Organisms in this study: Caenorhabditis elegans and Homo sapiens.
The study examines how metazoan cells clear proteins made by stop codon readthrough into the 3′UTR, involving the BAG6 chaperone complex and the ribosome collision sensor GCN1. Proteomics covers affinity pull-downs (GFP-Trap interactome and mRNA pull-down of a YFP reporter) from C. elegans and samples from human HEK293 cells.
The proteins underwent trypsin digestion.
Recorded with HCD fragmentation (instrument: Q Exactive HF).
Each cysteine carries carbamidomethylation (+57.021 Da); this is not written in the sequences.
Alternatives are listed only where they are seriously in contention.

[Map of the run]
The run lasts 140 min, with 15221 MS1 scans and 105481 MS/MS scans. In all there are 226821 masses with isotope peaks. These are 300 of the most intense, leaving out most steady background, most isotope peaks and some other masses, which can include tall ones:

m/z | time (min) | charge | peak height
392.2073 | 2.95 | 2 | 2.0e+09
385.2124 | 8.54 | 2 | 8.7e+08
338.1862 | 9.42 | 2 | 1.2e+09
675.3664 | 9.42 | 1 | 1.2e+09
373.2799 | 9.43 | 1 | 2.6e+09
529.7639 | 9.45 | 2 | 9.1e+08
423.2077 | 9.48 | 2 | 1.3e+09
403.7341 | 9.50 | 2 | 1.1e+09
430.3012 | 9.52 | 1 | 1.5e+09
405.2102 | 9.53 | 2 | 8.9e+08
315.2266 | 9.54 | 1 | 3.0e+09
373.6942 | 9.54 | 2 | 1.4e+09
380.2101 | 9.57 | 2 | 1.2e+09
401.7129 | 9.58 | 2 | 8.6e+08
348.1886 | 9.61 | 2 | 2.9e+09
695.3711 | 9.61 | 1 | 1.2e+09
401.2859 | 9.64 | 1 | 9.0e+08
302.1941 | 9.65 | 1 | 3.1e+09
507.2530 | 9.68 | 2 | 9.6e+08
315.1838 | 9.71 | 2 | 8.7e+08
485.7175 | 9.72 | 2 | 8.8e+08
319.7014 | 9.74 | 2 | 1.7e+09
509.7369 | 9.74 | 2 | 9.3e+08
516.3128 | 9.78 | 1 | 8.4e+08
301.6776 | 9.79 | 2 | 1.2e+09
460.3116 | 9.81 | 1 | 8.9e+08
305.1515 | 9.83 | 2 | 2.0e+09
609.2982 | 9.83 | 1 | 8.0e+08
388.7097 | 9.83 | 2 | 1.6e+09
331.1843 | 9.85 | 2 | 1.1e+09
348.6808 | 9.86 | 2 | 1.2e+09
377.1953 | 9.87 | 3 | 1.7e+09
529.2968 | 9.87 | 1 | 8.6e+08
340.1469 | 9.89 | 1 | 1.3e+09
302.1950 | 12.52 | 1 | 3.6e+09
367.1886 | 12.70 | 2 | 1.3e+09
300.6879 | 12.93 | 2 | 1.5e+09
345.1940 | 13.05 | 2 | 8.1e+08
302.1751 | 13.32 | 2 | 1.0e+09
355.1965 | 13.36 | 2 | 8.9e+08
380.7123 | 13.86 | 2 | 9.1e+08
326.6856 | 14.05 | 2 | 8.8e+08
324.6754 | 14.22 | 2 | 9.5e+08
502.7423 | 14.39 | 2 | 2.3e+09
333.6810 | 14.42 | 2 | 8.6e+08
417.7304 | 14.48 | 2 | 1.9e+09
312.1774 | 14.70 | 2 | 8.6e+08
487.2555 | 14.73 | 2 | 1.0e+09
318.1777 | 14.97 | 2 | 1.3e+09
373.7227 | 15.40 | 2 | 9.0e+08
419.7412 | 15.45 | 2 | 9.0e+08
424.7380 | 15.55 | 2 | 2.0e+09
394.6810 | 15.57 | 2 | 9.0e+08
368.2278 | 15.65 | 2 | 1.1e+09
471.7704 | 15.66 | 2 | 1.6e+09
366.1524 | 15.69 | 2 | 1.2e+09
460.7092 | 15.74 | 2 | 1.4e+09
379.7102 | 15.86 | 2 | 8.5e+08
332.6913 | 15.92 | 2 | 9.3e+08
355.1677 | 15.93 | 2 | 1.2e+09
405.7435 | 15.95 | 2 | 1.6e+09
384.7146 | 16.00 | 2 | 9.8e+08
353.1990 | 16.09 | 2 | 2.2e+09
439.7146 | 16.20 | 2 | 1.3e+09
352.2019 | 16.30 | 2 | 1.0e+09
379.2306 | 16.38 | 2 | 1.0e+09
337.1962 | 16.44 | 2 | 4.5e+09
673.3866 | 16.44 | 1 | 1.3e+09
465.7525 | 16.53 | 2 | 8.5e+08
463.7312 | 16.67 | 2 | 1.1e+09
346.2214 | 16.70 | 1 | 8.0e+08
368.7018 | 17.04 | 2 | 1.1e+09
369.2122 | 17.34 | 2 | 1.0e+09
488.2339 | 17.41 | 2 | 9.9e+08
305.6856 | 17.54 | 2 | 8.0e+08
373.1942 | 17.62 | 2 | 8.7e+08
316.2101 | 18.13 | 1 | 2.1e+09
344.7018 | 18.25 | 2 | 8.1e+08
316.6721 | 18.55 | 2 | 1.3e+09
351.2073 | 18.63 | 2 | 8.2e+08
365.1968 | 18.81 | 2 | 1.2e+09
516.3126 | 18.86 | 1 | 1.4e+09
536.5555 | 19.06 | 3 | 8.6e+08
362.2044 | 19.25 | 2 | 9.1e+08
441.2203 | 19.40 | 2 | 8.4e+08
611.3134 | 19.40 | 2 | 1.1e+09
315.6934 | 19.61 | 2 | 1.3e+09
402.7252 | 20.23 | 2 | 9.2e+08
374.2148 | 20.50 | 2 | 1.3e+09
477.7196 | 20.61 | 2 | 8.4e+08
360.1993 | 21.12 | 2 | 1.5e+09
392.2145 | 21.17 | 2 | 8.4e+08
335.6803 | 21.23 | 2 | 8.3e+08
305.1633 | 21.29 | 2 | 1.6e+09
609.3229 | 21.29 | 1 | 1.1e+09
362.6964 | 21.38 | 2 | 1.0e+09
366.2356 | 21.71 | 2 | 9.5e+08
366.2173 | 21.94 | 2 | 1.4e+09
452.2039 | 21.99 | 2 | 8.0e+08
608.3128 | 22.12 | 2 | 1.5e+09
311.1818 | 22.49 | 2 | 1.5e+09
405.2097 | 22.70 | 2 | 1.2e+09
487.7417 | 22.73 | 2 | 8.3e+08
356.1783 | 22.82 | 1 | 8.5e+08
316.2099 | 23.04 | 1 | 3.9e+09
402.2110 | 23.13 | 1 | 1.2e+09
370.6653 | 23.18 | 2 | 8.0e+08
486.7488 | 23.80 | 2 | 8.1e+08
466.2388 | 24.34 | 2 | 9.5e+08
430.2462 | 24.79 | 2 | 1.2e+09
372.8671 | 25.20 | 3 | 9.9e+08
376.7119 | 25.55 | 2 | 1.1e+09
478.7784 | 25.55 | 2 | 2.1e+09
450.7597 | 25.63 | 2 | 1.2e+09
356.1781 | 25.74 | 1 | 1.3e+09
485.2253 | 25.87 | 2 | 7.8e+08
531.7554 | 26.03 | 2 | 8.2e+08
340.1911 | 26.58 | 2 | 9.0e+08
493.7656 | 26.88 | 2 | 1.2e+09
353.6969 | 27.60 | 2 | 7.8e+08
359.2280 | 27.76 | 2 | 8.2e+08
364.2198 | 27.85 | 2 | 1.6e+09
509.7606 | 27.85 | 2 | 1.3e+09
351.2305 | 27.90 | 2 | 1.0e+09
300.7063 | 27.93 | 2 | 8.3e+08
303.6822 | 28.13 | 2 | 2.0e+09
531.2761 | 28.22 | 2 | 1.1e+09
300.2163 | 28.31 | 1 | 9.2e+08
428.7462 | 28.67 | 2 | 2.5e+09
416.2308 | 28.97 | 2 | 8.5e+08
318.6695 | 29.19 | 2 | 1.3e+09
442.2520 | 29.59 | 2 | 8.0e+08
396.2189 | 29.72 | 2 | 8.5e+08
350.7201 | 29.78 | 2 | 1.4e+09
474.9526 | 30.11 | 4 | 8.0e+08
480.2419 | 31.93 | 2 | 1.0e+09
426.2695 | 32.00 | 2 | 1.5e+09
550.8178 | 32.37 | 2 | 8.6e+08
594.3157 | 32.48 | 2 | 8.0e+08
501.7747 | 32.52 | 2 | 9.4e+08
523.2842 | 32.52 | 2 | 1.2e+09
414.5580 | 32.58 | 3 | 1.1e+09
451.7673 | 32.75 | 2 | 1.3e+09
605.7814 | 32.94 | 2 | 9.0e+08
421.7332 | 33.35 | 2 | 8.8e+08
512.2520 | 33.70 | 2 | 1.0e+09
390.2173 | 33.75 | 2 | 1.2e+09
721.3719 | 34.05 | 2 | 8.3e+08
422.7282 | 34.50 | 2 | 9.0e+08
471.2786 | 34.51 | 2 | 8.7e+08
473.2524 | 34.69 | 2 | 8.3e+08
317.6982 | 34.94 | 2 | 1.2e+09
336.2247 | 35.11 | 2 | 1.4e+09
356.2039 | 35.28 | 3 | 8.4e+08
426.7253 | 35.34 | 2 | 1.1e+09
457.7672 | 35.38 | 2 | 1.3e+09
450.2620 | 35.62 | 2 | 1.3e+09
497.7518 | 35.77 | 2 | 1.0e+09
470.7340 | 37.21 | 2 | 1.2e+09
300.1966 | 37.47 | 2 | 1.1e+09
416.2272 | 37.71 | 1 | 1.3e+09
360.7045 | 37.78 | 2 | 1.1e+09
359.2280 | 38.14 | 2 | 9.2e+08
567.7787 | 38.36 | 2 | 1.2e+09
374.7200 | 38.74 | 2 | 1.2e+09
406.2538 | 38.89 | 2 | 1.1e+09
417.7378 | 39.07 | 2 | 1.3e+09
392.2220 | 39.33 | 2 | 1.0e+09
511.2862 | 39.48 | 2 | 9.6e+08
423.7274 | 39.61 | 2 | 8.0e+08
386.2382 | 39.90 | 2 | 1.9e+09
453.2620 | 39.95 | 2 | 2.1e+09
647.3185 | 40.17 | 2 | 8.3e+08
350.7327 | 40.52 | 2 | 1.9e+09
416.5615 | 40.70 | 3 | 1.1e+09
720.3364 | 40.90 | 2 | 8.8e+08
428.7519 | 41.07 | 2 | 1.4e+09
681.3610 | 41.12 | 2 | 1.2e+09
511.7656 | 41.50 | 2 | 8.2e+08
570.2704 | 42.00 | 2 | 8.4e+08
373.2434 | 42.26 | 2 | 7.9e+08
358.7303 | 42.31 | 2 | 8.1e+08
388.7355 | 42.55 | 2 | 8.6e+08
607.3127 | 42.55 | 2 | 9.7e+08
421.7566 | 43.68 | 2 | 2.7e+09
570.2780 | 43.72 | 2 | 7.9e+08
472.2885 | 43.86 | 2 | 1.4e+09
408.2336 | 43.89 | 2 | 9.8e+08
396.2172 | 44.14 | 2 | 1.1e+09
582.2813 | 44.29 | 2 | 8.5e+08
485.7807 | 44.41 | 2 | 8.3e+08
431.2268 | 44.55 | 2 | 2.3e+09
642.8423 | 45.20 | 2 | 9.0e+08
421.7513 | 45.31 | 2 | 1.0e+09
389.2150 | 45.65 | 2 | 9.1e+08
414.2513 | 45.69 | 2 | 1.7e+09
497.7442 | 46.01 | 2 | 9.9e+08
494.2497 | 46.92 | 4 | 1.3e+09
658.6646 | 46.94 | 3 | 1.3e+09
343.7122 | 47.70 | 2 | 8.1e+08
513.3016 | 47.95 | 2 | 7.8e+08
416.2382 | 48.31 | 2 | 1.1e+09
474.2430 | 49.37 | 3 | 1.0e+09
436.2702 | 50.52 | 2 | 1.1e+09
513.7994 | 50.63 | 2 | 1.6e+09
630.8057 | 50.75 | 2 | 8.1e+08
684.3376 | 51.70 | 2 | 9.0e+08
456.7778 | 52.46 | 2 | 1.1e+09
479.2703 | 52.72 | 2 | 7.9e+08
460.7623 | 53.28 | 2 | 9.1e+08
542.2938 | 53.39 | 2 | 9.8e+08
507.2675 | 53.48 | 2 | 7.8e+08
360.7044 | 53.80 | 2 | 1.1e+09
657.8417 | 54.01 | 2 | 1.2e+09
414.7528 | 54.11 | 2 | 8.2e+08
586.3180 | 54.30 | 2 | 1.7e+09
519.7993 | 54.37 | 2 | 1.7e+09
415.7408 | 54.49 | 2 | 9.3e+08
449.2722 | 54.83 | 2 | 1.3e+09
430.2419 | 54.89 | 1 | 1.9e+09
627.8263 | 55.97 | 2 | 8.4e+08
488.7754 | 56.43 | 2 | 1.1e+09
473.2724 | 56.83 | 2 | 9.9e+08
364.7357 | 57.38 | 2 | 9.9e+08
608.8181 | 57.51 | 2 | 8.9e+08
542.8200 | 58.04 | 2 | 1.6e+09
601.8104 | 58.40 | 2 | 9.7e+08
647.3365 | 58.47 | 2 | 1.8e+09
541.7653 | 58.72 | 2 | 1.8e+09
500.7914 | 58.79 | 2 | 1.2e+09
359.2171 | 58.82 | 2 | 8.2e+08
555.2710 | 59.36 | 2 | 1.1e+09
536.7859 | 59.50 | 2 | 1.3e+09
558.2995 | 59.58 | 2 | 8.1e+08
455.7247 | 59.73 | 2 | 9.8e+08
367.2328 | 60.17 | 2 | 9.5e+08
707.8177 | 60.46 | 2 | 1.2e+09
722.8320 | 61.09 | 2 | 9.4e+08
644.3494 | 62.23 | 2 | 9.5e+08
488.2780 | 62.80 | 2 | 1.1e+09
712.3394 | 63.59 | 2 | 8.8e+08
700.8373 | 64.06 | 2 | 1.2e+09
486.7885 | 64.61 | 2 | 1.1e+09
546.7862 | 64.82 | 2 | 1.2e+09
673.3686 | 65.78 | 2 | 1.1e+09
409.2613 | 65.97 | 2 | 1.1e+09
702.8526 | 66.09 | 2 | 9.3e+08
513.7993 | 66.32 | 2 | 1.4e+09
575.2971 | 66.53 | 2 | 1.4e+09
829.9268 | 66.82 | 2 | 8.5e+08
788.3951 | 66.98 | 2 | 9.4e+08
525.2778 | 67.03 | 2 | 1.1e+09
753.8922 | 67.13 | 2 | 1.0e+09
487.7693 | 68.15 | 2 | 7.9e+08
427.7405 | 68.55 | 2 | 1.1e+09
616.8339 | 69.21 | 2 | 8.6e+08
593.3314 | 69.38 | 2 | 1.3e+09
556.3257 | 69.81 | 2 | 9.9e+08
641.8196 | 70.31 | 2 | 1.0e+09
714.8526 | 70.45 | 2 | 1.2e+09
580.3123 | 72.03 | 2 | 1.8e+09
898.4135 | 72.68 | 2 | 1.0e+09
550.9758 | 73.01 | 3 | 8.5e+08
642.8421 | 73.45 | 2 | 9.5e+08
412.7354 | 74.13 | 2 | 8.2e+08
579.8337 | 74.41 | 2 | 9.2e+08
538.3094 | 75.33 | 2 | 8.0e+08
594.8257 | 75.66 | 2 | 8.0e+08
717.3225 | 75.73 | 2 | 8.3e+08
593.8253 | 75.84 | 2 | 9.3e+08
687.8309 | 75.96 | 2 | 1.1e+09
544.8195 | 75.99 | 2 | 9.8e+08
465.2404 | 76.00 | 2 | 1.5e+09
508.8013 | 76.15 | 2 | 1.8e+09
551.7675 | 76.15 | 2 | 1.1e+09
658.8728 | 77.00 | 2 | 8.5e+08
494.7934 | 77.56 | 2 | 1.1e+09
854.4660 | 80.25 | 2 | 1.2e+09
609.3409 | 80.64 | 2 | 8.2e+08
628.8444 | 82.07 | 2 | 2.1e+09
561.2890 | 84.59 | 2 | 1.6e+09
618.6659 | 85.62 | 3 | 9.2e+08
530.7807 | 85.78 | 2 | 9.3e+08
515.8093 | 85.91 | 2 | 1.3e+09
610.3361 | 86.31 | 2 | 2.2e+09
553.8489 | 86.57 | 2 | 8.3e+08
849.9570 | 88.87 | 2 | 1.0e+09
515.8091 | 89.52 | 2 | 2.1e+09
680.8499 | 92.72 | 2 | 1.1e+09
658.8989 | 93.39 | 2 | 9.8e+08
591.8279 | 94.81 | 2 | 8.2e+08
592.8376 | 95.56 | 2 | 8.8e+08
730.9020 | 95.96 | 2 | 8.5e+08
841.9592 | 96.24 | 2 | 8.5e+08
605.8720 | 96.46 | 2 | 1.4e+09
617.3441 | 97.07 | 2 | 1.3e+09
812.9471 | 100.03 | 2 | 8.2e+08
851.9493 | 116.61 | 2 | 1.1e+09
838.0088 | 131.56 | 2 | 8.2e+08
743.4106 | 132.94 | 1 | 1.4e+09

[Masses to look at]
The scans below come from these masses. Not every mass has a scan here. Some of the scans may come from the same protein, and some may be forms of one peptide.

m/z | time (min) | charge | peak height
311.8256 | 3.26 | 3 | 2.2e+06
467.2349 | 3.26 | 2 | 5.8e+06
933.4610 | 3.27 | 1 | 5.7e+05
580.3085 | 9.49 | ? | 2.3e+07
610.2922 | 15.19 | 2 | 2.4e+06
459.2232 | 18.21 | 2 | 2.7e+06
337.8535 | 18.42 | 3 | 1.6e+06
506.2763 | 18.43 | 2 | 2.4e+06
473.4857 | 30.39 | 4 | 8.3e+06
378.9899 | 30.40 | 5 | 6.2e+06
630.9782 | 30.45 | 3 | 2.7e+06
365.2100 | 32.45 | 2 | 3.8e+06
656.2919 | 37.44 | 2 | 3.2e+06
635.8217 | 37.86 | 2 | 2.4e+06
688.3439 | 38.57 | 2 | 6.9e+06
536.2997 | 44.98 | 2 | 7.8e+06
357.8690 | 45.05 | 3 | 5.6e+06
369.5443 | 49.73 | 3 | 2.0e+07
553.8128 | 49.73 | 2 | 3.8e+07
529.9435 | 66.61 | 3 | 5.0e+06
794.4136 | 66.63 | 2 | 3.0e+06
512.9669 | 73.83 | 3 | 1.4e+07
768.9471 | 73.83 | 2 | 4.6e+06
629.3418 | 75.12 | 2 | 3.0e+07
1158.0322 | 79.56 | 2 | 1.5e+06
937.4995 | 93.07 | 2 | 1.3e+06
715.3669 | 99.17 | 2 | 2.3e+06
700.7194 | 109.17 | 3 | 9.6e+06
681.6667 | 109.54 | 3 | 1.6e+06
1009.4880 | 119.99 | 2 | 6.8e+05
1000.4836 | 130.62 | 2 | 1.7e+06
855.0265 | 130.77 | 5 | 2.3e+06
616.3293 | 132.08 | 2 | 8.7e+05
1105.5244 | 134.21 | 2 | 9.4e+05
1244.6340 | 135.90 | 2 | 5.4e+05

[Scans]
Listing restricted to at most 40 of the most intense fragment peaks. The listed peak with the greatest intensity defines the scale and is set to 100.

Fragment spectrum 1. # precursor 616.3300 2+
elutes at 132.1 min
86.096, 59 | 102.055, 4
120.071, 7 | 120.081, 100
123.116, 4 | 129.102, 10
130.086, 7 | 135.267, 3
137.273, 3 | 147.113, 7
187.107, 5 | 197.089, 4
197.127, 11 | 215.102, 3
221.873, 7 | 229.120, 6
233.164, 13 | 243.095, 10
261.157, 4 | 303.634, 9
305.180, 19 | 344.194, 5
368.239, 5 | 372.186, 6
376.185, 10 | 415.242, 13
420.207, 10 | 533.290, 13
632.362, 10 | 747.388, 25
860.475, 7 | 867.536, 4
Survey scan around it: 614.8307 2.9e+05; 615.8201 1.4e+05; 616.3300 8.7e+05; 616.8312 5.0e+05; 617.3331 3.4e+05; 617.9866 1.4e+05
What each peak is:
147.113	y1
305.180	y3
420.207	y4
533.290	y5
632.362	y6
747.388	y7
860.475	y8
372.186	b3
129.102	y1-H2O
130.086	y1-NH3
197.127	a2
344.194	a3
187.107	int DV-CO
215.102	int DV
229.120	int LD
233.164	int LF-CO
261.157	int LF
376.185	int FLD
86.096	immonium L/I
120.081	immonium F
Proposed sequence: [Gln->pyro-Glu]-QLFLDVLDGTK 99%
From: Nucleoporin NUP188 (NUP188, Q5SRE5, Homo sapiens)

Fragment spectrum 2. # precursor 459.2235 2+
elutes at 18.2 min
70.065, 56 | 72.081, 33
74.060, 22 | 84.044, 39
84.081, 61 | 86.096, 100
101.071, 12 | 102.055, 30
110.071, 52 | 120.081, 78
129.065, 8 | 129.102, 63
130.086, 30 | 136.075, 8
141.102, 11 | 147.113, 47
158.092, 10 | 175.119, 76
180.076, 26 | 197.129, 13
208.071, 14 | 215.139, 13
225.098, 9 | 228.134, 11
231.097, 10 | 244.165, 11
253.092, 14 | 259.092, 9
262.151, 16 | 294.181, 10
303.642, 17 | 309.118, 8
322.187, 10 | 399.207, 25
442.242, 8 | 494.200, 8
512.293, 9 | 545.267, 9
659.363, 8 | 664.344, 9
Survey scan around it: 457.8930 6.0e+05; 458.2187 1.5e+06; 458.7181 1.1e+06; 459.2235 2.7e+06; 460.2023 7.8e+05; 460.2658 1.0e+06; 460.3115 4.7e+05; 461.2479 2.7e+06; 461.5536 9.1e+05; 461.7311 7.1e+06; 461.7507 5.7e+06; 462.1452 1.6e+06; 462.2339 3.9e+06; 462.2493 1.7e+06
What each peak is:
175.119	y1
262.151	y2
399.207	y3
512.293	y4
659.363	y5
259.092	b2
158.092	y1-NH3
102.055	a1
231.097	a2
225.098	int HS
84.044	immonium E-H2O
86.096	immonium L/I
110.071	immonium H
120.081	immonium F
Proposed sequence: EEFIHSR 90%
From: Cytochrome c oxidase assembly factor 8 (COA8, Q96IL0, Homo sapiens)

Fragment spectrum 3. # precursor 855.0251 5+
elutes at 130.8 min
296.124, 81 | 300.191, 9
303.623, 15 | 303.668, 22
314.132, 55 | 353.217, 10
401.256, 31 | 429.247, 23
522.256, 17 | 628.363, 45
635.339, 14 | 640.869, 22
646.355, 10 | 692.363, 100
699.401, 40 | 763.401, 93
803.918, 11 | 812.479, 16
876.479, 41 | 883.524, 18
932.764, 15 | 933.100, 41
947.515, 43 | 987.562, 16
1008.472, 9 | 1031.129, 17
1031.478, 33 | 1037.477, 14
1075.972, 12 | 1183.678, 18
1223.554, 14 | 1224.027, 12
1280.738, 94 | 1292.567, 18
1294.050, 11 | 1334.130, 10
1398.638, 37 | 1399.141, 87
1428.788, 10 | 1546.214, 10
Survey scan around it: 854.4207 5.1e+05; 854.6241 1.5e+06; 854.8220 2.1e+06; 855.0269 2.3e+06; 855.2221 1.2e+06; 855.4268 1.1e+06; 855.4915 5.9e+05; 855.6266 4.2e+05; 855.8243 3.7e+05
What each peak is:
522.256	y4
635.339	y5
692.363	y6
763.401	y7
876.479	y8
947.515	y9
300.191	b3
646.355	b6
803.918	b14++
1334.130	b23++
1398.638	b24++
932.764	b24+++
628.363	y6-CH4SO
699.401	y7-CH4SO
812.479	y8-CH4SO
883.524	y9-CH4SO
353.217	b4-H2O
1546.214	b27-H2O++
296.124	int PES-H2O
314.132	int PES
933.100	b24+++ iso1
1399.141	b24++ iso1
Proposed sequence: LVSAQFPIDHFTHIFIDEAGHCMEPESLVAIAGLM[Oxidation]EVK as its M+3 isotope 90%
From: Helicase MOV-10 (MOV10, Q9HCE1, Homo sapiens)

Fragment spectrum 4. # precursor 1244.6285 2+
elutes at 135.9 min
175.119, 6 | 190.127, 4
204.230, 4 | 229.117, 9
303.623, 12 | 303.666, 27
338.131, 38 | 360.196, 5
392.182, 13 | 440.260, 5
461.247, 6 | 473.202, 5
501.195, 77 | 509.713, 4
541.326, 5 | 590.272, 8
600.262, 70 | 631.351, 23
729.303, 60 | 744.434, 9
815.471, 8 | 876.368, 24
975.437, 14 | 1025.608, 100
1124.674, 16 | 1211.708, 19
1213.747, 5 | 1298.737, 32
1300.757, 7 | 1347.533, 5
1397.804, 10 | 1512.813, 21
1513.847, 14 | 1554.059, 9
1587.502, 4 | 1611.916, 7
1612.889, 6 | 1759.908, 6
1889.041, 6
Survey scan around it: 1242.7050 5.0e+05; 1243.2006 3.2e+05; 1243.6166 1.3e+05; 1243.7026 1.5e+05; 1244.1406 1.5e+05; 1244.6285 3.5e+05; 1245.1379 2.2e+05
What each peak is:
175.119	y1
360.196	y4
1397.804	y12
1611.916	y14
876.368	b8
600.262	y6-NH3
Proposed sequence: SM[Oxidation]AEQIEADVILLRERQEAGGR as its M+1 isotope 55%; alternatively another sequence or form 45%
From: GTP-binding protein 1 (GTPBP1, O00178, Homo sapiens), if the peptide is right

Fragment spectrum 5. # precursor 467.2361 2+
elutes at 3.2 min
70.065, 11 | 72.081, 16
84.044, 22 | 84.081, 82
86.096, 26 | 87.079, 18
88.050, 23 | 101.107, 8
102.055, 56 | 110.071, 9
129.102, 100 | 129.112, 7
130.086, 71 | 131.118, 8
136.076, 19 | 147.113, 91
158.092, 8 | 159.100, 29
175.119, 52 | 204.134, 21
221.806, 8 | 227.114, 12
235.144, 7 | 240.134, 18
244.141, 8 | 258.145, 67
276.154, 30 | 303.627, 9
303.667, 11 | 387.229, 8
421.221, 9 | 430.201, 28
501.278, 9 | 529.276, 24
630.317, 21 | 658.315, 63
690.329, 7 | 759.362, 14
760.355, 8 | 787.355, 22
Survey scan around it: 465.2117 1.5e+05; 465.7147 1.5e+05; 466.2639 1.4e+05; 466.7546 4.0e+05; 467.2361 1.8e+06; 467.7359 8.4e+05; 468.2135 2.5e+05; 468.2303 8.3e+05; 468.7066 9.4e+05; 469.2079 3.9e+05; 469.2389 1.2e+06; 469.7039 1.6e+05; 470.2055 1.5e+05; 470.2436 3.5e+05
What each peak is:
147.113	y1
276.154	y2
690.329	y6
244.141	b2
430.201	b4
529.276	b5
658.315	b6
787.355	b7
129.102	y1-H2O
130.086	y1-NH3
258.145	y2-H2O
227.114	b2-NH3
501.278	a5
630.317	a6
759.362	a7
72.081	immonium V
84.044	immonium E-H2O
84.081	immonium K-NH3
101.107	immonium K
102.055	immonium E
129.112	immonium R
Proposed sequence: SRGEVEEK 98%
From: Pre-mRNA-splicing factor 38B (PRPF38B, Q5VTL8, Homo sapiens)

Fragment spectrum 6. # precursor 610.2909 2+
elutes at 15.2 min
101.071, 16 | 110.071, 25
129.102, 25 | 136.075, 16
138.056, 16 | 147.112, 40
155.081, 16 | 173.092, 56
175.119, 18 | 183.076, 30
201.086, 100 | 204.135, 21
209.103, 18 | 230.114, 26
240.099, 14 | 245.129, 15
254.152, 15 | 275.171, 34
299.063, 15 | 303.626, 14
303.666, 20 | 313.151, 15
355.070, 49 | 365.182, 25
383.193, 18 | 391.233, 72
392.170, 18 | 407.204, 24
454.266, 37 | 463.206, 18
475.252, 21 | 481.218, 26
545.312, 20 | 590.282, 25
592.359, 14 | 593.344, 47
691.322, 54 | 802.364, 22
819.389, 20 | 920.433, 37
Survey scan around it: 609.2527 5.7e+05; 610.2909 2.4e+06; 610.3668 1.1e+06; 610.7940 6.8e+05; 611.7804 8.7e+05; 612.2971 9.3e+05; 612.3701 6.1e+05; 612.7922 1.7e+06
What each peak is:
147.112	y1
204.135	y2
275.171	y3
475.252	y5
590.282	y6
691.322	y7
819.389	y8
920.433	y9
201.086	b2
129.102	y1-H2O
802.364	y8-NH3
183.076	b2-H2O
383.193	b4-H2O
173.092	a2
230.114	int TQ
101.071	immonium Q
Proposed sequence: EAVTQTDAEAGK 99%
From: Armadillo repeat-containing X-linked protein 4 (ARMCX4, Q5H9R4, Homo sapiens)

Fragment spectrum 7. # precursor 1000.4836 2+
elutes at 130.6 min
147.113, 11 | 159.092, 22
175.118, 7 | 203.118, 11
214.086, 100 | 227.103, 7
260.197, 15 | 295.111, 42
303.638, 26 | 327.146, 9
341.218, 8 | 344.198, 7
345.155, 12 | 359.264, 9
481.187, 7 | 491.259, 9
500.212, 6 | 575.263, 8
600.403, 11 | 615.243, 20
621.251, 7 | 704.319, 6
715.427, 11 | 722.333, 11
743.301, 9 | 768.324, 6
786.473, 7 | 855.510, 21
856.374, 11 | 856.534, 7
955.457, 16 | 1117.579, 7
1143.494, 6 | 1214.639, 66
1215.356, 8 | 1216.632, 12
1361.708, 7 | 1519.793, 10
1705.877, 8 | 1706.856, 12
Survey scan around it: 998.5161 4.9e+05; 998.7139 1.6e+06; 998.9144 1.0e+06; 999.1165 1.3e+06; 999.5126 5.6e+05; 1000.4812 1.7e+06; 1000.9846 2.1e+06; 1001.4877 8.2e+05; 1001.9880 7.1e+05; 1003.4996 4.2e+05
What each peak is: nothing assigned
Proposed sequence: no peptide assigned

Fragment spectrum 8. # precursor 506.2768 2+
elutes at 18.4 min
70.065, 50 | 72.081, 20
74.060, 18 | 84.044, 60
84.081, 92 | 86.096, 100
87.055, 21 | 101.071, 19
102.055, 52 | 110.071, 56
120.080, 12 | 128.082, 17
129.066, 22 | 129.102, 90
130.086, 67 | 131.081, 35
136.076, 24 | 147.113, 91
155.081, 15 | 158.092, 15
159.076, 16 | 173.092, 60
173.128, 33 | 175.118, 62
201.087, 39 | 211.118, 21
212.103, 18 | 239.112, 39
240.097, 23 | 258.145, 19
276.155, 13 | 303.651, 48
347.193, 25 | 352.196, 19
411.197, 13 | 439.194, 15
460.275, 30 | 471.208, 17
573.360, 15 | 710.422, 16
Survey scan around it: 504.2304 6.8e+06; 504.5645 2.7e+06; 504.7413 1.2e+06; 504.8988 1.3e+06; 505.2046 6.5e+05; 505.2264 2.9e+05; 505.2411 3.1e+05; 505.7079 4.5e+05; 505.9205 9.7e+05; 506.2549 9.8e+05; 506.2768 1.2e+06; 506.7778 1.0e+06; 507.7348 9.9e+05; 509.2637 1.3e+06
What each peak is:
147.113	y1
276.155	y2
347.193	y3
460.275	y4
573.360	y5
710.422	y6
201.087	b2
439.194	b4
129.102	y1-H2O
130.086	y1-NH3
258.145	y2-H2O
173.092	a2
411.197	a4
352.196	int THI
74.060	immonium T
84.044	immonium E-H2O
84.081	immonium K-NH3
86.096	immonium L/I
102.055	immonium E
110.071	immonium H
Proposed sequence: AETHILAEK 99%
From: Armadillo repeat-containing X-linked protein 4 (ARMCX4, Q5H9R4, Homo sapiens)

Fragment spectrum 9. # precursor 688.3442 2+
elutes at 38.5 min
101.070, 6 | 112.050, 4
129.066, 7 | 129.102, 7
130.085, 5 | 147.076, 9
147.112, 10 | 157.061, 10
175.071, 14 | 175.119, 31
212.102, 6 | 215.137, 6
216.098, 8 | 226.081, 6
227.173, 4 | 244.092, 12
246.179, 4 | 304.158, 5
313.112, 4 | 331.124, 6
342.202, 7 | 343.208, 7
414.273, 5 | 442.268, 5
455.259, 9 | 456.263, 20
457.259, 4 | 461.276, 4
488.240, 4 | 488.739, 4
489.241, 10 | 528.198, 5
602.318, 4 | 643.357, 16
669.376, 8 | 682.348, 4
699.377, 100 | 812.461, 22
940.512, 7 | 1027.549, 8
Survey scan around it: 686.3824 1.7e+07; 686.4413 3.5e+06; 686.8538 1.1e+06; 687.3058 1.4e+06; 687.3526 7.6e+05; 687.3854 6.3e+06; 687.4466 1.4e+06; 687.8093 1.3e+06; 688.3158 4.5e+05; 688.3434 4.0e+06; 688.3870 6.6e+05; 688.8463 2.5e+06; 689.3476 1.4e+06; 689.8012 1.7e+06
What each peak is:
175.119	y1
304.158	y2
489.241	y4
602.318	y5
699.377	y6
812.461	y7
940.512	y8
1027.549	y9
175.071	b2
682.348	y6-NH3
157.061	b2-H2O
244.092	b3-H2O
331.124	b4-H2O
147.076	a2
216.098	int SQ
101.070	immonium Q
Proposed sequence: SSSSSQLPLGQER 99%
From: Pentatricopeptide repeat-containing protein 1, mitochondrial (PTCD1, O75127, Homo sapiens)

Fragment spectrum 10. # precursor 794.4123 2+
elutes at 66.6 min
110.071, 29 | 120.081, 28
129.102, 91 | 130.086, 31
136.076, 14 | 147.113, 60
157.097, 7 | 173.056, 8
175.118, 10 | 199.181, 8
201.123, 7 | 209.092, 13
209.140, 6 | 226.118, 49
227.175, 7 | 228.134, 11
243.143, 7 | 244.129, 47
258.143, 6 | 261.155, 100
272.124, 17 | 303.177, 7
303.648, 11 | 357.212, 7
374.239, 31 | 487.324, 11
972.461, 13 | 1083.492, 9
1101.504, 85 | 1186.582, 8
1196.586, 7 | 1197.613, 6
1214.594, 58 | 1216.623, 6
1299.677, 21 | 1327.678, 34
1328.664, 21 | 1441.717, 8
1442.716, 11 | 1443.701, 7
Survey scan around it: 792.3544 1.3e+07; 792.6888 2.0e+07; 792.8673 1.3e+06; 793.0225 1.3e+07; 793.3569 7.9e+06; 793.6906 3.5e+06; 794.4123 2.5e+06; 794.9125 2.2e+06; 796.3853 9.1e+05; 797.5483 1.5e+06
What each peak is:
147.113	y1
261.155	y2
374.239	y3
487.324	y4
972.461	b8
1101.504	b9
1214.594	b10
1327.678	b11
1441.717	b12
129.102	y1-H2O
130.086	y1-NH3
243.143	y2-H2O
244.129	y2-NH3
357.212	y3-NH3
1083.492	b9-H2O
1196.586	b10-H2O
1299.677	a11
199.181	int II-CO
201.123	int SI
227.175	int II
228.134	int IN
1442.716	b12 iso1
Proposed sequence: EDELRESIEIINK 90%
From: Ornithine aminotransferase, mitochondrial (OAT, P04181, Homo sapiens)

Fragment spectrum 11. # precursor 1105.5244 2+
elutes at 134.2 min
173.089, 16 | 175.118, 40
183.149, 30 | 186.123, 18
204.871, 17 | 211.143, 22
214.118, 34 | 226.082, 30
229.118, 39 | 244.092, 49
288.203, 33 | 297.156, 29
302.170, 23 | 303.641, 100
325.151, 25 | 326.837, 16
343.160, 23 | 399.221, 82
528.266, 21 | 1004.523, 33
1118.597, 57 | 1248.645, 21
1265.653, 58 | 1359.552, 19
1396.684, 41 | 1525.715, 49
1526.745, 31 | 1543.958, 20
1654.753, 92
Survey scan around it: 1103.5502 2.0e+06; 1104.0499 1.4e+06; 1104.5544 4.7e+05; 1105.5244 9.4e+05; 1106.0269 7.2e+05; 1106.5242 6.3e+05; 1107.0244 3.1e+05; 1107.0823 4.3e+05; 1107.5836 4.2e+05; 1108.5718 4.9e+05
What each peak is:
175.118	y1
288.203	y2
1118.597	y9
1265.653	y10
1396.684	y11
1525.715	y12
1654.753	y13
244.092	b2
343.160	b3
1248.645	y10-NH3
226.082	b2-H2O
325.151	b3-H2O
186.123	int NV-CO
214.118	int NV
229.118	int VE
Proposed sequence: ENVNVEEMFN[Deamidated]CITELVLR 35%; alternatively another sequence or form 65%
From: Ras-related protein Rab-35 (RAB35, Q15286, Homo sapiens), if the peptide is right

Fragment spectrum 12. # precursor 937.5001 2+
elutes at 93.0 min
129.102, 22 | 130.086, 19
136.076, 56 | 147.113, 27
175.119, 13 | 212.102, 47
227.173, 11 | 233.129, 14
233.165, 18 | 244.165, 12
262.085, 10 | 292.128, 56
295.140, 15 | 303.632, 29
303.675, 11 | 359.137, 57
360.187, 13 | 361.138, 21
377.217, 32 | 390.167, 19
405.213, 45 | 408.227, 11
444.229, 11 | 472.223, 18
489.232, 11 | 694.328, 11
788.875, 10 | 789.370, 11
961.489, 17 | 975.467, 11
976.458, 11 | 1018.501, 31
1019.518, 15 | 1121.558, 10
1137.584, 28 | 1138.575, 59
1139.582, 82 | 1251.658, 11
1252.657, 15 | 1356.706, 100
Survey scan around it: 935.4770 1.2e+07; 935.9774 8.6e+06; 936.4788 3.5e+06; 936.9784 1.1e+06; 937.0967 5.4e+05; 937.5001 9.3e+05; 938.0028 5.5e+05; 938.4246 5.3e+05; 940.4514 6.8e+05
What each peak is:
175.119	y1
694.328	y6
961.489	y9
1018.501	y10
1356.706	y13
292.128	b3
405.213	b4
377.217	a4
212.102	int GPG
136.076	immonium Y
Proposed sequence: AGYIIPLQGPGLTTTESR 90%
From: Lysosomal alpha-glucosidase (GAA, P10253, Homo sapiens)

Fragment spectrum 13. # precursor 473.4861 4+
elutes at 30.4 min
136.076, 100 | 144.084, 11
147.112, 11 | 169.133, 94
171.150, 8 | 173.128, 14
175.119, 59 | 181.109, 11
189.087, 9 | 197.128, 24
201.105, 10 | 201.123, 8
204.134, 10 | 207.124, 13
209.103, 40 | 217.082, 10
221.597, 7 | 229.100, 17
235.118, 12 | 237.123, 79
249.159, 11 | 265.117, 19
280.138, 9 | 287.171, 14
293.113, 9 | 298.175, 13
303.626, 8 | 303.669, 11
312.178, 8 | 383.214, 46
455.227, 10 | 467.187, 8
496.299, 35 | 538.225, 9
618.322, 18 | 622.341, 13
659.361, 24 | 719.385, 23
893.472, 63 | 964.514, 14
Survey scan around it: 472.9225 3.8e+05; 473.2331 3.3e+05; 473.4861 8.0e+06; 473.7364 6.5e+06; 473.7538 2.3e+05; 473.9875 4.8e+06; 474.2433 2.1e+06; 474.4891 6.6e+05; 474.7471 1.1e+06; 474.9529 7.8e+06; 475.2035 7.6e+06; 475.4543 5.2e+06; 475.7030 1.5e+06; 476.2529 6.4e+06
What each peak is:
175.119	y1
312.178	y2
383.214	y3
496.299	y4
659.361	y5
893.472	y7
964.514	y8
197.128	b2
298.175	b3
169.133	a2
173.128	int VT-CO
181.109	int AH-CO
201.123	int VT
207.124	int PH-CO
209.103	int AH
235.118	int PH
237.123	int TY-CO
265.117	int TY
280.138	int AHA
293.113	int YE
467.187	int EEAH
136.076	immonium Y
Proposed sequence: PVTYEEAHAPHYIAHR 99%
From: Small ribosomal subunit protein uS3m (MRPS24, Q96EL2, Homo sapiens)

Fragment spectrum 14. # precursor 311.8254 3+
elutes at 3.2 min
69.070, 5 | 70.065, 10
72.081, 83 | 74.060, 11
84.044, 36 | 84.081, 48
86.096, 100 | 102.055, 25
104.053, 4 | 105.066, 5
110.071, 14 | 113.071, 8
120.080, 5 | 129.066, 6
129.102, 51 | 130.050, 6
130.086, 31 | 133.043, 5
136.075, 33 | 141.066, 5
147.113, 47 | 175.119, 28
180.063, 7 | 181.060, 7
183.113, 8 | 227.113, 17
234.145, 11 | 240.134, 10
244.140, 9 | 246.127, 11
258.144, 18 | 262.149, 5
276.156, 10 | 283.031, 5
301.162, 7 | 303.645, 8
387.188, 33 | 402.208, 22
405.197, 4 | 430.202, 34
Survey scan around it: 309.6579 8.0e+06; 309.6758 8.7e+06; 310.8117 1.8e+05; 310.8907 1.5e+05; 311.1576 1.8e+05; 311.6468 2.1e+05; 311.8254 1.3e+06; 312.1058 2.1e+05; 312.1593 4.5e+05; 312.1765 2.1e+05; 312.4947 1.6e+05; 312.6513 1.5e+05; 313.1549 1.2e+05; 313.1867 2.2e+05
The same neutral mass as scan 5, in a different charge state and at about the same time. The peaks in common include that scan's b2, b4, y1 and y2.
What each peak is:
147.113	y1
74.060	y1++
276.156	y2
405.197	y3
244.140	b2
301.162	b3
430.202	b4
129.102	y1-H2O
130.086	y1-NH3
258.144	y2-H2O
387.188	y3-H2O
227.113	b2-NH3
402.208	a4
72.081	immonium V
84.044	immonium E-H2O
84.081	immonium K-NH3
102.055	immonium E
Proposed sequence: SRGEVEEK 99%
From: Pre-mRNA-splicing factor 38B (PRPF38B, Q5VTL8, Homo sapiens)

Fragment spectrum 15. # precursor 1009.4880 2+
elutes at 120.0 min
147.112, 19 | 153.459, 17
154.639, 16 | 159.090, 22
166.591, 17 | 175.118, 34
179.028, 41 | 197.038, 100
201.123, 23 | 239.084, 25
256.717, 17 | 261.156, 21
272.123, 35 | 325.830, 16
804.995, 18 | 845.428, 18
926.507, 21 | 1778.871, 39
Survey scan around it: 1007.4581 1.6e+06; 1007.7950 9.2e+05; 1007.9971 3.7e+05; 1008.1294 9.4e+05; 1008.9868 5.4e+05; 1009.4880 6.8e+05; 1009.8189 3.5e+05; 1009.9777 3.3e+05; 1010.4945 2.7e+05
What each peak is: nothing assigned
Proposed sequence: no confident match

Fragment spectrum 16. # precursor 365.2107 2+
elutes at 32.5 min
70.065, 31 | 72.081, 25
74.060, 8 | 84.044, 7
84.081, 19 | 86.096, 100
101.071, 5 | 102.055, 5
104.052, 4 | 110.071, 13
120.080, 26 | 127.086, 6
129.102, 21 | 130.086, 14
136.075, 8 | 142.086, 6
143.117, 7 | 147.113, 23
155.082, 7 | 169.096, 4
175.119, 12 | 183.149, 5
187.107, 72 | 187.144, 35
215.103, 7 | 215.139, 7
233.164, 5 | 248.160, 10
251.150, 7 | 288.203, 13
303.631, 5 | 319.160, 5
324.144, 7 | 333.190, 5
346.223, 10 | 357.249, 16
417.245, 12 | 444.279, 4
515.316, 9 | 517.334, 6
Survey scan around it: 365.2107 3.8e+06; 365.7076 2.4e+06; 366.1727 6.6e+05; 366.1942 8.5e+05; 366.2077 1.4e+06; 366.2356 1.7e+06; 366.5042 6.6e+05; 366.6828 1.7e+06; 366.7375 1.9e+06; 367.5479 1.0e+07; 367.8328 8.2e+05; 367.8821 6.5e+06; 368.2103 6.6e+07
What each peak is:
147.113	y1
357.249	y3
444.279	y4
515.316	y5
215.103	b2
129.102	y1-H2O
130.086	y1-NH3
187.107	a2
70.065	immonium P
72.081	immonium V
84.081	immonium K-NH3
86.096	immonium L/I
Proposed sequence: DVASPLK 95%
From: Nucleoporin NUP188 (NUP188, Q5SRE5, Homo sapiens)

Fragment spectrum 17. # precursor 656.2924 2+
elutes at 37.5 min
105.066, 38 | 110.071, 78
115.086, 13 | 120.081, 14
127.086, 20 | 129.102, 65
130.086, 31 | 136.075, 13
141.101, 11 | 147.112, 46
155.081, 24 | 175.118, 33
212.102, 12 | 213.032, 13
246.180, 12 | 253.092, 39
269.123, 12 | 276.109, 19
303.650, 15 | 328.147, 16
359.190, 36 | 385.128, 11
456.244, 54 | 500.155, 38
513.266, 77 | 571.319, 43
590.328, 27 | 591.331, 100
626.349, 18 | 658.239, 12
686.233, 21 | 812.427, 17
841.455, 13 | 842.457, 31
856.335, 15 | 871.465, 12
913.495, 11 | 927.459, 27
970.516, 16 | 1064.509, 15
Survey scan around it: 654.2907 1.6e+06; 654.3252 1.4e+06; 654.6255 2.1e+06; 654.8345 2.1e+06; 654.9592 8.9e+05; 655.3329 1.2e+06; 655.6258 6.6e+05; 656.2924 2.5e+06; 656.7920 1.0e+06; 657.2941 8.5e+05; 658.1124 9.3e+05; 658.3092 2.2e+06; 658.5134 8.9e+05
What each peak is:
147.112	y1
359.190	y3
456.244	y4
513.266	y5
626.349	y6
812.427	y7
927.459	y8
1064.509	y9
385.128	b3
500.155	b4
686.233	b5
856.335	b7
129.102	y1-H2O
130.086	y1-NH3
658.239	a5
127.086	int GP-CO
155.081	int GP
253.092	int HD
110.071	immonium H
Proposed sequence: SCHDWIGPPDK 99%
From: Cytochrome c oxidase assembly factor 8 (COA8, Q96IL0, Homo sapiens)

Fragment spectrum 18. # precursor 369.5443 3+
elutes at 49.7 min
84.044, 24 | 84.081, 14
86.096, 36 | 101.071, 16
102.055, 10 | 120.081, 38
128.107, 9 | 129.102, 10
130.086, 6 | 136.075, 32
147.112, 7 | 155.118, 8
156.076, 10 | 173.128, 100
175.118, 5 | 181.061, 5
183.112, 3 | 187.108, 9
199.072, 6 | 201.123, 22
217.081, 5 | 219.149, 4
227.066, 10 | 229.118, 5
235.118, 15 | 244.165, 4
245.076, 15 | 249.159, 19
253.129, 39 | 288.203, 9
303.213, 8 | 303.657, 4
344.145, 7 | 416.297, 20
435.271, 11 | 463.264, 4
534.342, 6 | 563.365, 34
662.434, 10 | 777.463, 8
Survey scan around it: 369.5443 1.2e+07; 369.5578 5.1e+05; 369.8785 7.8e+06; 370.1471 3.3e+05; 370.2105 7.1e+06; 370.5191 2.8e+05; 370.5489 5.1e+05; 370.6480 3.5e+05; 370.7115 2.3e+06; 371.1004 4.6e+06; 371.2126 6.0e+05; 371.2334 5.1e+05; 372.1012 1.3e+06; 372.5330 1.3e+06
What each peak is:
147.112	y1
303.213	y2
416.297	y3
563.365	y4
662.434	y5
777.463	y6
201.123	b2
129.102	y1-H2O
130.086	y1-NH3
183.112	b2-H2O
173.128	a2
217.081	int ED-CO
227.066	int ED-H2O
229.118	int VE
245.076	int ED
344.145	int VED
84.044	immonium E-H2O
84.081	immonium K-NH3
86.096	immonium L/I
102.055	immonium E
120.081	immonium F
Proposed sequence: TVEDVFLRK 99%
From: Small ribosomal subunit protein uS3m (MRPS24, Q96EL2, Homo sapiens)

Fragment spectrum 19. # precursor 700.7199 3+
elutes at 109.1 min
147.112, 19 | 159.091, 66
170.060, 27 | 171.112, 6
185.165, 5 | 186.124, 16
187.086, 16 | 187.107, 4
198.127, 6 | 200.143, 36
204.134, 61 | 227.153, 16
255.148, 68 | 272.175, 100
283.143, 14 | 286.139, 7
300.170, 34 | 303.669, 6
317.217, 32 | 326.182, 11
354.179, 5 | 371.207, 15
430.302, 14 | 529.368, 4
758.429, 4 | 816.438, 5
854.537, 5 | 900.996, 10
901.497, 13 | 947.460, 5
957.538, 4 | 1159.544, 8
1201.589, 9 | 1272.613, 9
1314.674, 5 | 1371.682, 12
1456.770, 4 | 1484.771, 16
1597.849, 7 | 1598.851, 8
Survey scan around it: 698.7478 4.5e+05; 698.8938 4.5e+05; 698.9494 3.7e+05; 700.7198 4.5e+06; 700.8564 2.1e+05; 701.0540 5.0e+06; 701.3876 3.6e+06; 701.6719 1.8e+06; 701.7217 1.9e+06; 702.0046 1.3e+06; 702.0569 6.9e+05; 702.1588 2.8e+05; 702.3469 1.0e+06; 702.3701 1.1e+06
What each peak is:
147.112	y1
204.134	y2
317.217	y3
430.302	y4
529.368	y5
854.537	y8
758.429	y13++
900.996	y16++
957.538	y17++
300.170	b2
371.207	b3
186.124	y2-H2O
187.107	y2-NH3
272.175	a2
171.112	int AV
286.139	int AVD
159.091	immonium W
901.497	y16++ iso1
Proposed sequence: WLAVDYENVRPDIVLLGK 99%
From: Ornithine aminotransferase, mitochondrial (OAT, P04181, Homo sapiens)

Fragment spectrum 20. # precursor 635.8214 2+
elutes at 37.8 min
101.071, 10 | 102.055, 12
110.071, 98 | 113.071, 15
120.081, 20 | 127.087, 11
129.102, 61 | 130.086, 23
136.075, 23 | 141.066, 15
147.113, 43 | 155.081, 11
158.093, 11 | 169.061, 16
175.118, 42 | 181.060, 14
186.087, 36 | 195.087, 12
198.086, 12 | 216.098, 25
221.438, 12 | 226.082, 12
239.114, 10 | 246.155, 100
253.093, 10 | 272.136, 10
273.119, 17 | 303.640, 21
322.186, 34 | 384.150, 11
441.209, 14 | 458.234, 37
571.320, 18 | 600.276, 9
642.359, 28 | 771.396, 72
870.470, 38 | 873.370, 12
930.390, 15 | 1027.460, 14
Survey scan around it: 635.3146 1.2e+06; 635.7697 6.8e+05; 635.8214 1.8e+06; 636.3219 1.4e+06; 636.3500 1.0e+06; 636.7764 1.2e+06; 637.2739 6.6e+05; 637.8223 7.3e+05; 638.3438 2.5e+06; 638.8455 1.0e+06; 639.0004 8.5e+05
What each peak is:
175.118	y1
246.155	y2
458.234	y4
571.320	y5
642.359	y6
771.396	y7
870.470	y8
186.087	b2
273.119	b3
441.209	y4-NH3
169.061	b2-NH3
384.150	b4-NH3
158.093	a2
198.086	int SQ-H2O
216.098	int SQ
101.071	immonium Q
102.055	immonium E
Proposed sequence: ANSQVEALPDAR 99%
From: Armadillo repeat-containing X-linked protein 4 (ARMCX4, Q5H9R4, Homo sapiens)

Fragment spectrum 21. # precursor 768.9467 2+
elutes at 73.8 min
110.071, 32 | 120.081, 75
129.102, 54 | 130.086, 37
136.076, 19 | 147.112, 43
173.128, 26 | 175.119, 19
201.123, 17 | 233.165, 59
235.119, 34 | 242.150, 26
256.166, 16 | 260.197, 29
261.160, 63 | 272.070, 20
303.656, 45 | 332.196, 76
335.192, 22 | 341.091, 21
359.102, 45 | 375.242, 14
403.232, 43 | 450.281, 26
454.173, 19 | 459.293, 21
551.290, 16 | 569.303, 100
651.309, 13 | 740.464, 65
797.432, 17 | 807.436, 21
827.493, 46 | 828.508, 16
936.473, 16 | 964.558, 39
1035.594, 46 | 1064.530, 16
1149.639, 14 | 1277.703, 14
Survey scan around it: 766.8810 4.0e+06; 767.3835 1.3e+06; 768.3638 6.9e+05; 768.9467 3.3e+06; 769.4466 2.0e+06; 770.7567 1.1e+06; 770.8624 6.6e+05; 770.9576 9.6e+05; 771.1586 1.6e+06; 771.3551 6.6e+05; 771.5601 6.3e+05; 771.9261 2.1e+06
What each peak is:
147.112	y1
260.197	y2
459.293	y4
740.464	y7
827.493	y8
964.558	y9
1035.594	y10
261.160	b2
332.196	b3
403.232	b4
797.432	b8
1149.639	b12
1277.703	b13
129.102	y1-H2O
130.086	y1-NH3
233.165	a2
242.150	int QL
256.166	int LAA
110.071	immonium H
120.081	immonium F
Proposed sequence: FLAAVAHSPLAAQLK 99%
From: Helicase MOV-10 (MOV10, Q9HCE1, Homo sapiens)

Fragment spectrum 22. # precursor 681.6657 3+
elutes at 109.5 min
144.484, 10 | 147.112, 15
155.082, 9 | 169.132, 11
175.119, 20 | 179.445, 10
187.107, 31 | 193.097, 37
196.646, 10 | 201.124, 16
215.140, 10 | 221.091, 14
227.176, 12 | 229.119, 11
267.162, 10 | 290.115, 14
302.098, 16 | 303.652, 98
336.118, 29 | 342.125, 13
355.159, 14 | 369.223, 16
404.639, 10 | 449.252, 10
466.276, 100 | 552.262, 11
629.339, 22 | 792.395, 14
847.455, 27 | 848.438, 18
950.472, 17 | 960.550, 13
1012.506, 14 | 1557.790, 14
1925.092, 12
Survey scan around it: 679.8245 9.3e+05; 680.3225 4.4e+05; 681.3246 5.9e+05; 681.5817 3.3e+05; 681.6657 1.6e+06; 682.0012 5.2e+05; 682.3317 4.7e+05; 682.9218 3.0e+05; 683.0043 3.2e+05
What each peak is:
175.119	y1
369.223	y3
466.276	y4
629.339	y5
792.395	y6
950.472	y8
221.091	b2
336.118	b3
449.252	y4-NH3
193.097	a2
290.115	int SMA
Proposed sequence: GYDLELSMALGTYYPPPR 90%
From: Helicase MOV-10 (MOV10, Q9HCE1, Homo sapiens)

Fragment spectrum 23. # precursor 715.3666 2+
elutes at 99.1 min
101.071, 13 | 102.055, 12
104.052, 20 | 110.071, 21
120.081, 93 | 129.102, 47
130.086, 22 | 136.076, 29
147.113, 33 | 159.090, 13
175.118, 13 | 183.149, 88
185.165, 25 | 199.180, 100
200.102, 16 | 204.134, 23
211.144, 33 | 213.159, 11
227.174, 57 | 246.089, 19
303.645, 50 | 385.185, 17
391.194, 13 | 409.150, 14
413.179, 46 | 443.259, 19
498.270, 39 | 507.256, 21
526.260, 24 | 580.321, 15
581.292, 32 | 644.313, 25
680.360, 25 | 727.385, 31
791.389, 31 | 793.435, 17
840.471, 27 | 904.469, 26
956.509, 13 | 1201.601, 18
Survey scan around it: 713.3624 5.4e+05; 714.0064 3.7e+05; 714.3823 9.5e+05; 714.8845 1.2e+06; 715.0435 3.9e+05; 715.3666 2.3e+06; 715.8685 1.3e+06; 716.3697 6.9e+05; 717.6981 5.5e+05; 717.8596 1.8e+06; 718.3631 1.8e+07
What each peak is:
147.113	y1
204.134	y2
507.256	y5
644.313	y6
791.389	y7
904.469	y8
413.179	b4
526.260	b5
129.102	y1-H2O
130.086	y1-NH3
443.259	y5-CH4SO
580.321	y6-CH4SO
727.385	y7-CH4SO
840.471	y8-CH4SO
385.185	a4
498.270	a5
101.071	immonium Q
104.052	immonium M
110.071	immonium H
120.081	immonium F
Proposed sequence: [Gln->pyro-Glu]-QGFPIIFHGVM[Oxidation]GK 98%
From: Helicase MOV-10 (MOV10, Q9HCE1, Homo sapiens)

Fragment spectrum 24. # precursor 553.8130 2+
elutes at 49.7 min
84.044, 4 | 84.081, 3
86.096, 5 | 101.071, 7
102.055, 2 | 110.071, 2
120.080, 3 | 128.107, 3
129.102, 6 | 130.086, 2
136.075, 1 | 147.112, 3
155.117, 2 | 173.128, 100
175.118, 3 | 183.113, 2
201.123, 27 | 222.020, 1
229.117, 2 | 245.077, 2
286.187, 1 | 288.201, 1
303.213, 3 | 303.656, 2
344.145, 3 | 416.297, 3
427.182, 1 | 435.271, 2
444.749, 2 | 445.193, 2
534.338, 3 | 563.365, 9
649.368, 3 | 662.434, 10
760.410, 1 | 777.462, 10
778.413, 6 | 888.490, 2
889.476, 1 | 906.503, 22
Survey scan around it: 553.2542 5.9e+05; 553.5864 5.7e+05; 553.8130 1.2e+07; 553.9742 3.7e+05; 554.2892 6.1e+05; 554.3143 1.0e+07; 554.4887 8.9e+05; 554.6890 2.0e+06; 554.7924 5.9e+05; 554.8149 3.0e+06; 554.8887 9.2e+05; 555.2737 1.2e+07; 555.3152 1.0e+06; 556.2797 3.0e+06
Same neutral mass as scan 18, at another charge and at about the same time. The peaks in common include scan 18's b2, y1, y2, y3, y4, y5 and y6.
What each peak is:
147.112	y1
303.213	y2
416.297	y3
563.365	y4
662.434	y5
777.462	y6
906.503	y7
201.123	b2
445.193	b4
129.102	y1-H2O
130.086	y1-NH3
286.187	y2-NH3
888.490	y7-H2O
889.476	y7-NH3
444.749	y7-H2O++
183.113	b2-H2O
427.182	b4-H2O
173.128	a2
229.117	int VE
245.077	int ED
344.145	int VED
84.044	immonium E-H2O
84.081	immonium K-NH3
86.096	immonium L/I
102.055	immonium E
120.080	immonium F
Proposed sequence: TVEDVFLRK 99%
From: Small ribosomal subunit protein uS3m (MRPS24, Q96EL2, Homo sapiens)

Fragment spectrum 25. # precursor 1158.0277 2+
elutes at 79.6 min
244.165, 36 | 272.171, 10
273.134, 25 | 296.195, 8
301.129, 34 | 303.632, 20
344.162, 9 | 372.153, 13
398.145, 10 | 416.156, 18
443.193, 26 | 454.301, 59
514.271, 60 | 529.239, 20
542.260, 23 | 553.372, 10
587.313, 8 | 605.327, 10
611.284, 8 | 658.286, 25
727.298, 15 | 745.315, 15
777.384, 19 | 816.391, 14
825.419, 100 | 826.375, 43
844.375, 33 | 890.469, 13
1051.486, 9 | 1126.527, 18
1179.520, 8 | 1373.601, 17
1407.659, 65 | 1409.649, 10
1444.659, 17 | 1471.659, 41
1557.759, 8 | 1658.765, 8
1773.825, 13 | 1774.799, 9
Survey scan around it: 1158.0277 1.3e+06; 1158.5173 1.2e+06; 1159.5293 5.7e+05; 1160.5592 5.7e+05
What each peak is:
272.171	y2
514.271	y4
825.419	y7
1126.527	y9
1471.659	y12
301.129	b2
416.156	b3
529.239	b4
658.286	b5
745.315	b6
844.375	b7
611.284	y5-H2O
1407.659	y12-CH4SO
398.145	b3-H2O
727.298	b6-H2O
826.375	b7-H2O
273.134	a2
816.391	a7
344.162	int VPM[Oxidation]
Proposed sequence: HYDLESVPM[Oxidation]TWDPVDQNPR 99%
From: Helicase MOV-10 (MOV10, Q9HCE1, Homo sapiens)

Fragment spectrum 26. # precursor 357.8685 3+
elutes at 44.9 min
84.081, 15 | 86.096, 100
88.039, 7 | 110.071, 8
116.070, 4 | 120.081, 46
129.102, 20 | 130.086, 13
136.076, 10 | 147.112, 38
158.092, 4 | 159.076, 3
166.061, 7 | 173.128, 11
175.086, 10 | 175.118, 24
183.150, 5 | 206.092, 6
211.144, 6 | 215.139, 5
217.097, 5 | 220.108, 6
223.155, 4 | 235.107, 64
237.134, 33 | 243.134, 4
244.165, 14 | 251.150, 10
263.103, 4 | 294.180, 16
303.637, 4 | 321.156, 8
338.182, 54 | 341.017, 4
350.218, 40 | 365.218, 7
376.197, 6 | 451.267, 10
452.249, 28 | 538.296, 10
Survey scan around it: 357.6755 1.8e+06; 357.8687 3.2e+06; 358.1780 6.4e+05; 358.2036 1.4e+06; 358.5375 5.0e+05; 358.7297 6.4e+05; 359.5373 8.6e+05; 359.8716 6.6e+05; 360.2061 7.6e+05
What each peak is:
175.118	y1
338.182	y2
451.267	y3
538.296	y4
237.134	b2
350.218	b3
158.092	y1-NH3
321.156	y2-NH3
183.150	int LP-CO
211.144	int LP
223.155	int HL-CO
251.150	int HL
86.096	immonium L/I
110.071	immonium H
136.076	immonium Y
Proposed sequence: VHLPSSIYR 99%
From: Helicase MOV-10 (MOV10, Q9HCE1, Homo sapiens)

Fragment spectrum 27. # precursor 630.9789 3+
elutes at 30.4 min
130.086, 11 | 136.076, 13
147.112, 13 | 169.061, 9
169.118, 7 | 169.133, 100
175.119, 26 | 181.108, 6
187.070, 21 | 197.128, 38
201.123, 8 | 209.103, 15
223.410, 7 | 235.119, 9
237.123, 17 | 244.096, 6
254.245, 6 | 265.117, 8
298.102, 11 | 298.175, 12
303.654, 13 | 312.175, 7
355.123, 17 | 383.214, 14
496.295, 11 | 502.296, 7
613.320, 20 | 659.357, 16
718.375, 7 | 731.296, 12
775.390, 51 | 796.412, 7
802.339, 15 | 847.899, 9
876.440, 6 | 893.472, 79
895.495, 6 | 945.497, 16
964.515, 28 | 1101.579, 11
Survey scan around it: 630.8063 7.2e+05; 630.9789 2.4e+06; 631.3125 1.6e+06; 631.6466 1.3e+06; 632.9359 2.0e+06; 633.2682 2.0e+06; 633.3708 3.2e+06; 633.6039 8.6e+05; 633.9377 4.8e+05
The same neutral mass as scan 13, in a different charge state and at about the same time. The peaks in common include that scan's b3, y1, y2, y3, y4, y5, y7 and y8.
What each peak is:
175.119	y1
312.175	y2
383.214	y3
496.295	y4
659.357	y5
796.412	y6
893.472	y7
964.515	y8
1101.579	y9
847.899	y14++
197.128	b2
298.175	b3
876.440	y7-NH3
169.133	a2
181.108	int AH-CO
201.123	int VT
209.103	int AH
235.119	int PH
237.123	int TY-CO
265.117	int TY
136.076	immonium Y
Proposed sequence: PVTYEEAHAPHYIAHR 99%
From: Small ribosomal subunit protein uS3m (MRPS24, Q96EL2, Homo sapiens)

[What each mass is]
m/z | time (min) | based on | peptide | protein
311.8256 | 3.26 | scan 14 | SRGEVEEK | PRPF38B
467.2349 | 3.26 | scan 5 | SRGEVEEK | PRPF38B
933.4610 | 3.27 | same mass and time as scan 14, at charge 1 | SRGEVEEK | PRPF38B
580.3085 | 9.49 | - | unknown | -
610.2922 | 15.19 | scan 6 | EAVTQTDAEAGK | ARMCX4
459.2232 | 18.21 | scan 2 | EEFIHSR | COA8
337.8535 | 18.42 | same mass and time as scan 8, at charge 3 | AETHILAEK | ARMCX4
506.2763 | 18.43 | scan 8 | AETHILAEK | ARMCX4
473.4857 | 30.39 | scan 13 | PVTYEEAHAPHYIAHR | MRPS24
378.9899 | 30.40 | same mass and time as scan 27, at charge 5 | PVTYEEAHAPHYIAHR | MRPS24
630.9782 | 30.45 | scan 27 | PVTYEEAHAPHYIAHR | MRPS24
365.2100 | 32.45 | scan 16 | DVASPLK | NUP188
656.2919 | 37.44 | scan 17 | SCHDWIGPPDK | COA8
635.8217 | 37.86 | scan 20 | ANSQVEALPDAR | ARMCX4
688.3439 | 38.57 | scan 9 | SSSSSQLPLGQER | PTCD1
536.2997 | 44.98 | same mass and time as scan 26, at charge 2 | VHLPSSIYR | MOV10
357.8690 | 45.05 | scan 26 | VHLPSSIYR | MOV10
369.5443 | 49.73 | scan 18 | TVEDVFLRK | MRPS24
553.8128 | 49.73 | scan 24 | TVEDVFLRK | MRPS24
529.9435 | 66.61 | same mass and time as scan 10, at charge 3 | EDELRESIEIINK | OAT
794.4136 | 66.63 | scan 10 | EDELRESIEIINK | OAT
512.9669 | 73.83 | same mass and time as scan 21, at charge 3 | FLAAVAHSPLAAQLK | MOV10
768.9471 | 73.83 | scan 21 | FLAAVAHSPLAAQLK | MOV10
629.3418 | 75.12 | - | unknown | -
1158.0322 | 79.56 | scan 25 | HYDLESVPM[Oxidation]TWDPVDQNPR | MOV10
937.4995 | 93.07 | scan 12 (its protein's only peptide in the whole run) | AGYIIPLQGPGLTTTESR | GAA (rests on one peptide)
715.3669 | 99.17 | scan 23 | [Gln->pyro-Glu]-QGFPIIFHGVM[Oxidation]GK | MOV10
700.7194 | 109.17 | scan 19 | WLAVDYENVRPDIVLLGK | OAT
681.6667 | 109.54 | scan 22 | GYDLELSMALGTYYPPPR | MOV10
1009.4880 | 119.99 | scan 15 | unknown | -
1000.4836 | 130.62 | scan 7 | unknown | -
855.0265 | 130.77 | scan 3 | LVSAQFPIDHFTHIFIDEAGHCMEPESLVAIAGLM[Oxidation]EVK as its M+3 isotope | MOV10
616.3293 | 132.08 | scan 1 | [Gln->pyro-Glu]-QLFLDVLDGTK | NUP188
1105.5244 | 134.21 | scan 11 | ENVNVEEMFN[Deamidated]CITELVLR (only a guess) | RAB35, if the peptide is right
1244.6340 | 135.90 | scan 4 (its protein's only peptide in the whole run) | SM[Oxidation]AEQIEADVILLRERQEAGGR as its M+1 isotope (uncertain) | GTPBP1, if the peptide is right (rests on one peptide)

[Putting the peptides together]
- Scans 1 and 16: 2 peptides of Nucleoporin NUP188 (NUP188, Q5SRE5, Homo sapiens). These scans cover residues 66-72 and 1131-1141 of its 1749 residues.
- Scans 2 and 17: 2 peptides of Cytochrome c oxidase assembly factor 8 (COA8, Q96IL0, Homo sapiens). These scans cover residues 64-74 and 123-129 of its 206 residues.
- Scans 3, 21, 22, 23, 25 and 26: 6 peptides of Helicase MOV-10 (MOV10, Q9HCE1, Homo sapiens). These scans cover residues 237-251, 282-299, 357-375, 569-577, 629-666 and 772-784 of its 1003 residues.
- Scans 6, 8 and 20: 3 peptides of Armadillo repeat-containing X-linked protein 4 (ARMCX4, Q5H9R4, Homo sapiens). These scans cover residues 146-157, 190-198 and 438-449 of its 2290 residues.
- Scans 10 and 19: 2 peptides of Ornithine aminotransferase, mitochondrial (OAT, P04181, Homo sapiens). These scans cover residues 275-292 and 422-434 of its 439 residues.
- Scans 13, 18, 24 and 27: 2 peptides of Small ribosomal subunit protein uS3m (MRPS24, Q96EL2, Homo sapiens). These scans cover residues 50-65 and 86-94 of its 167 residues.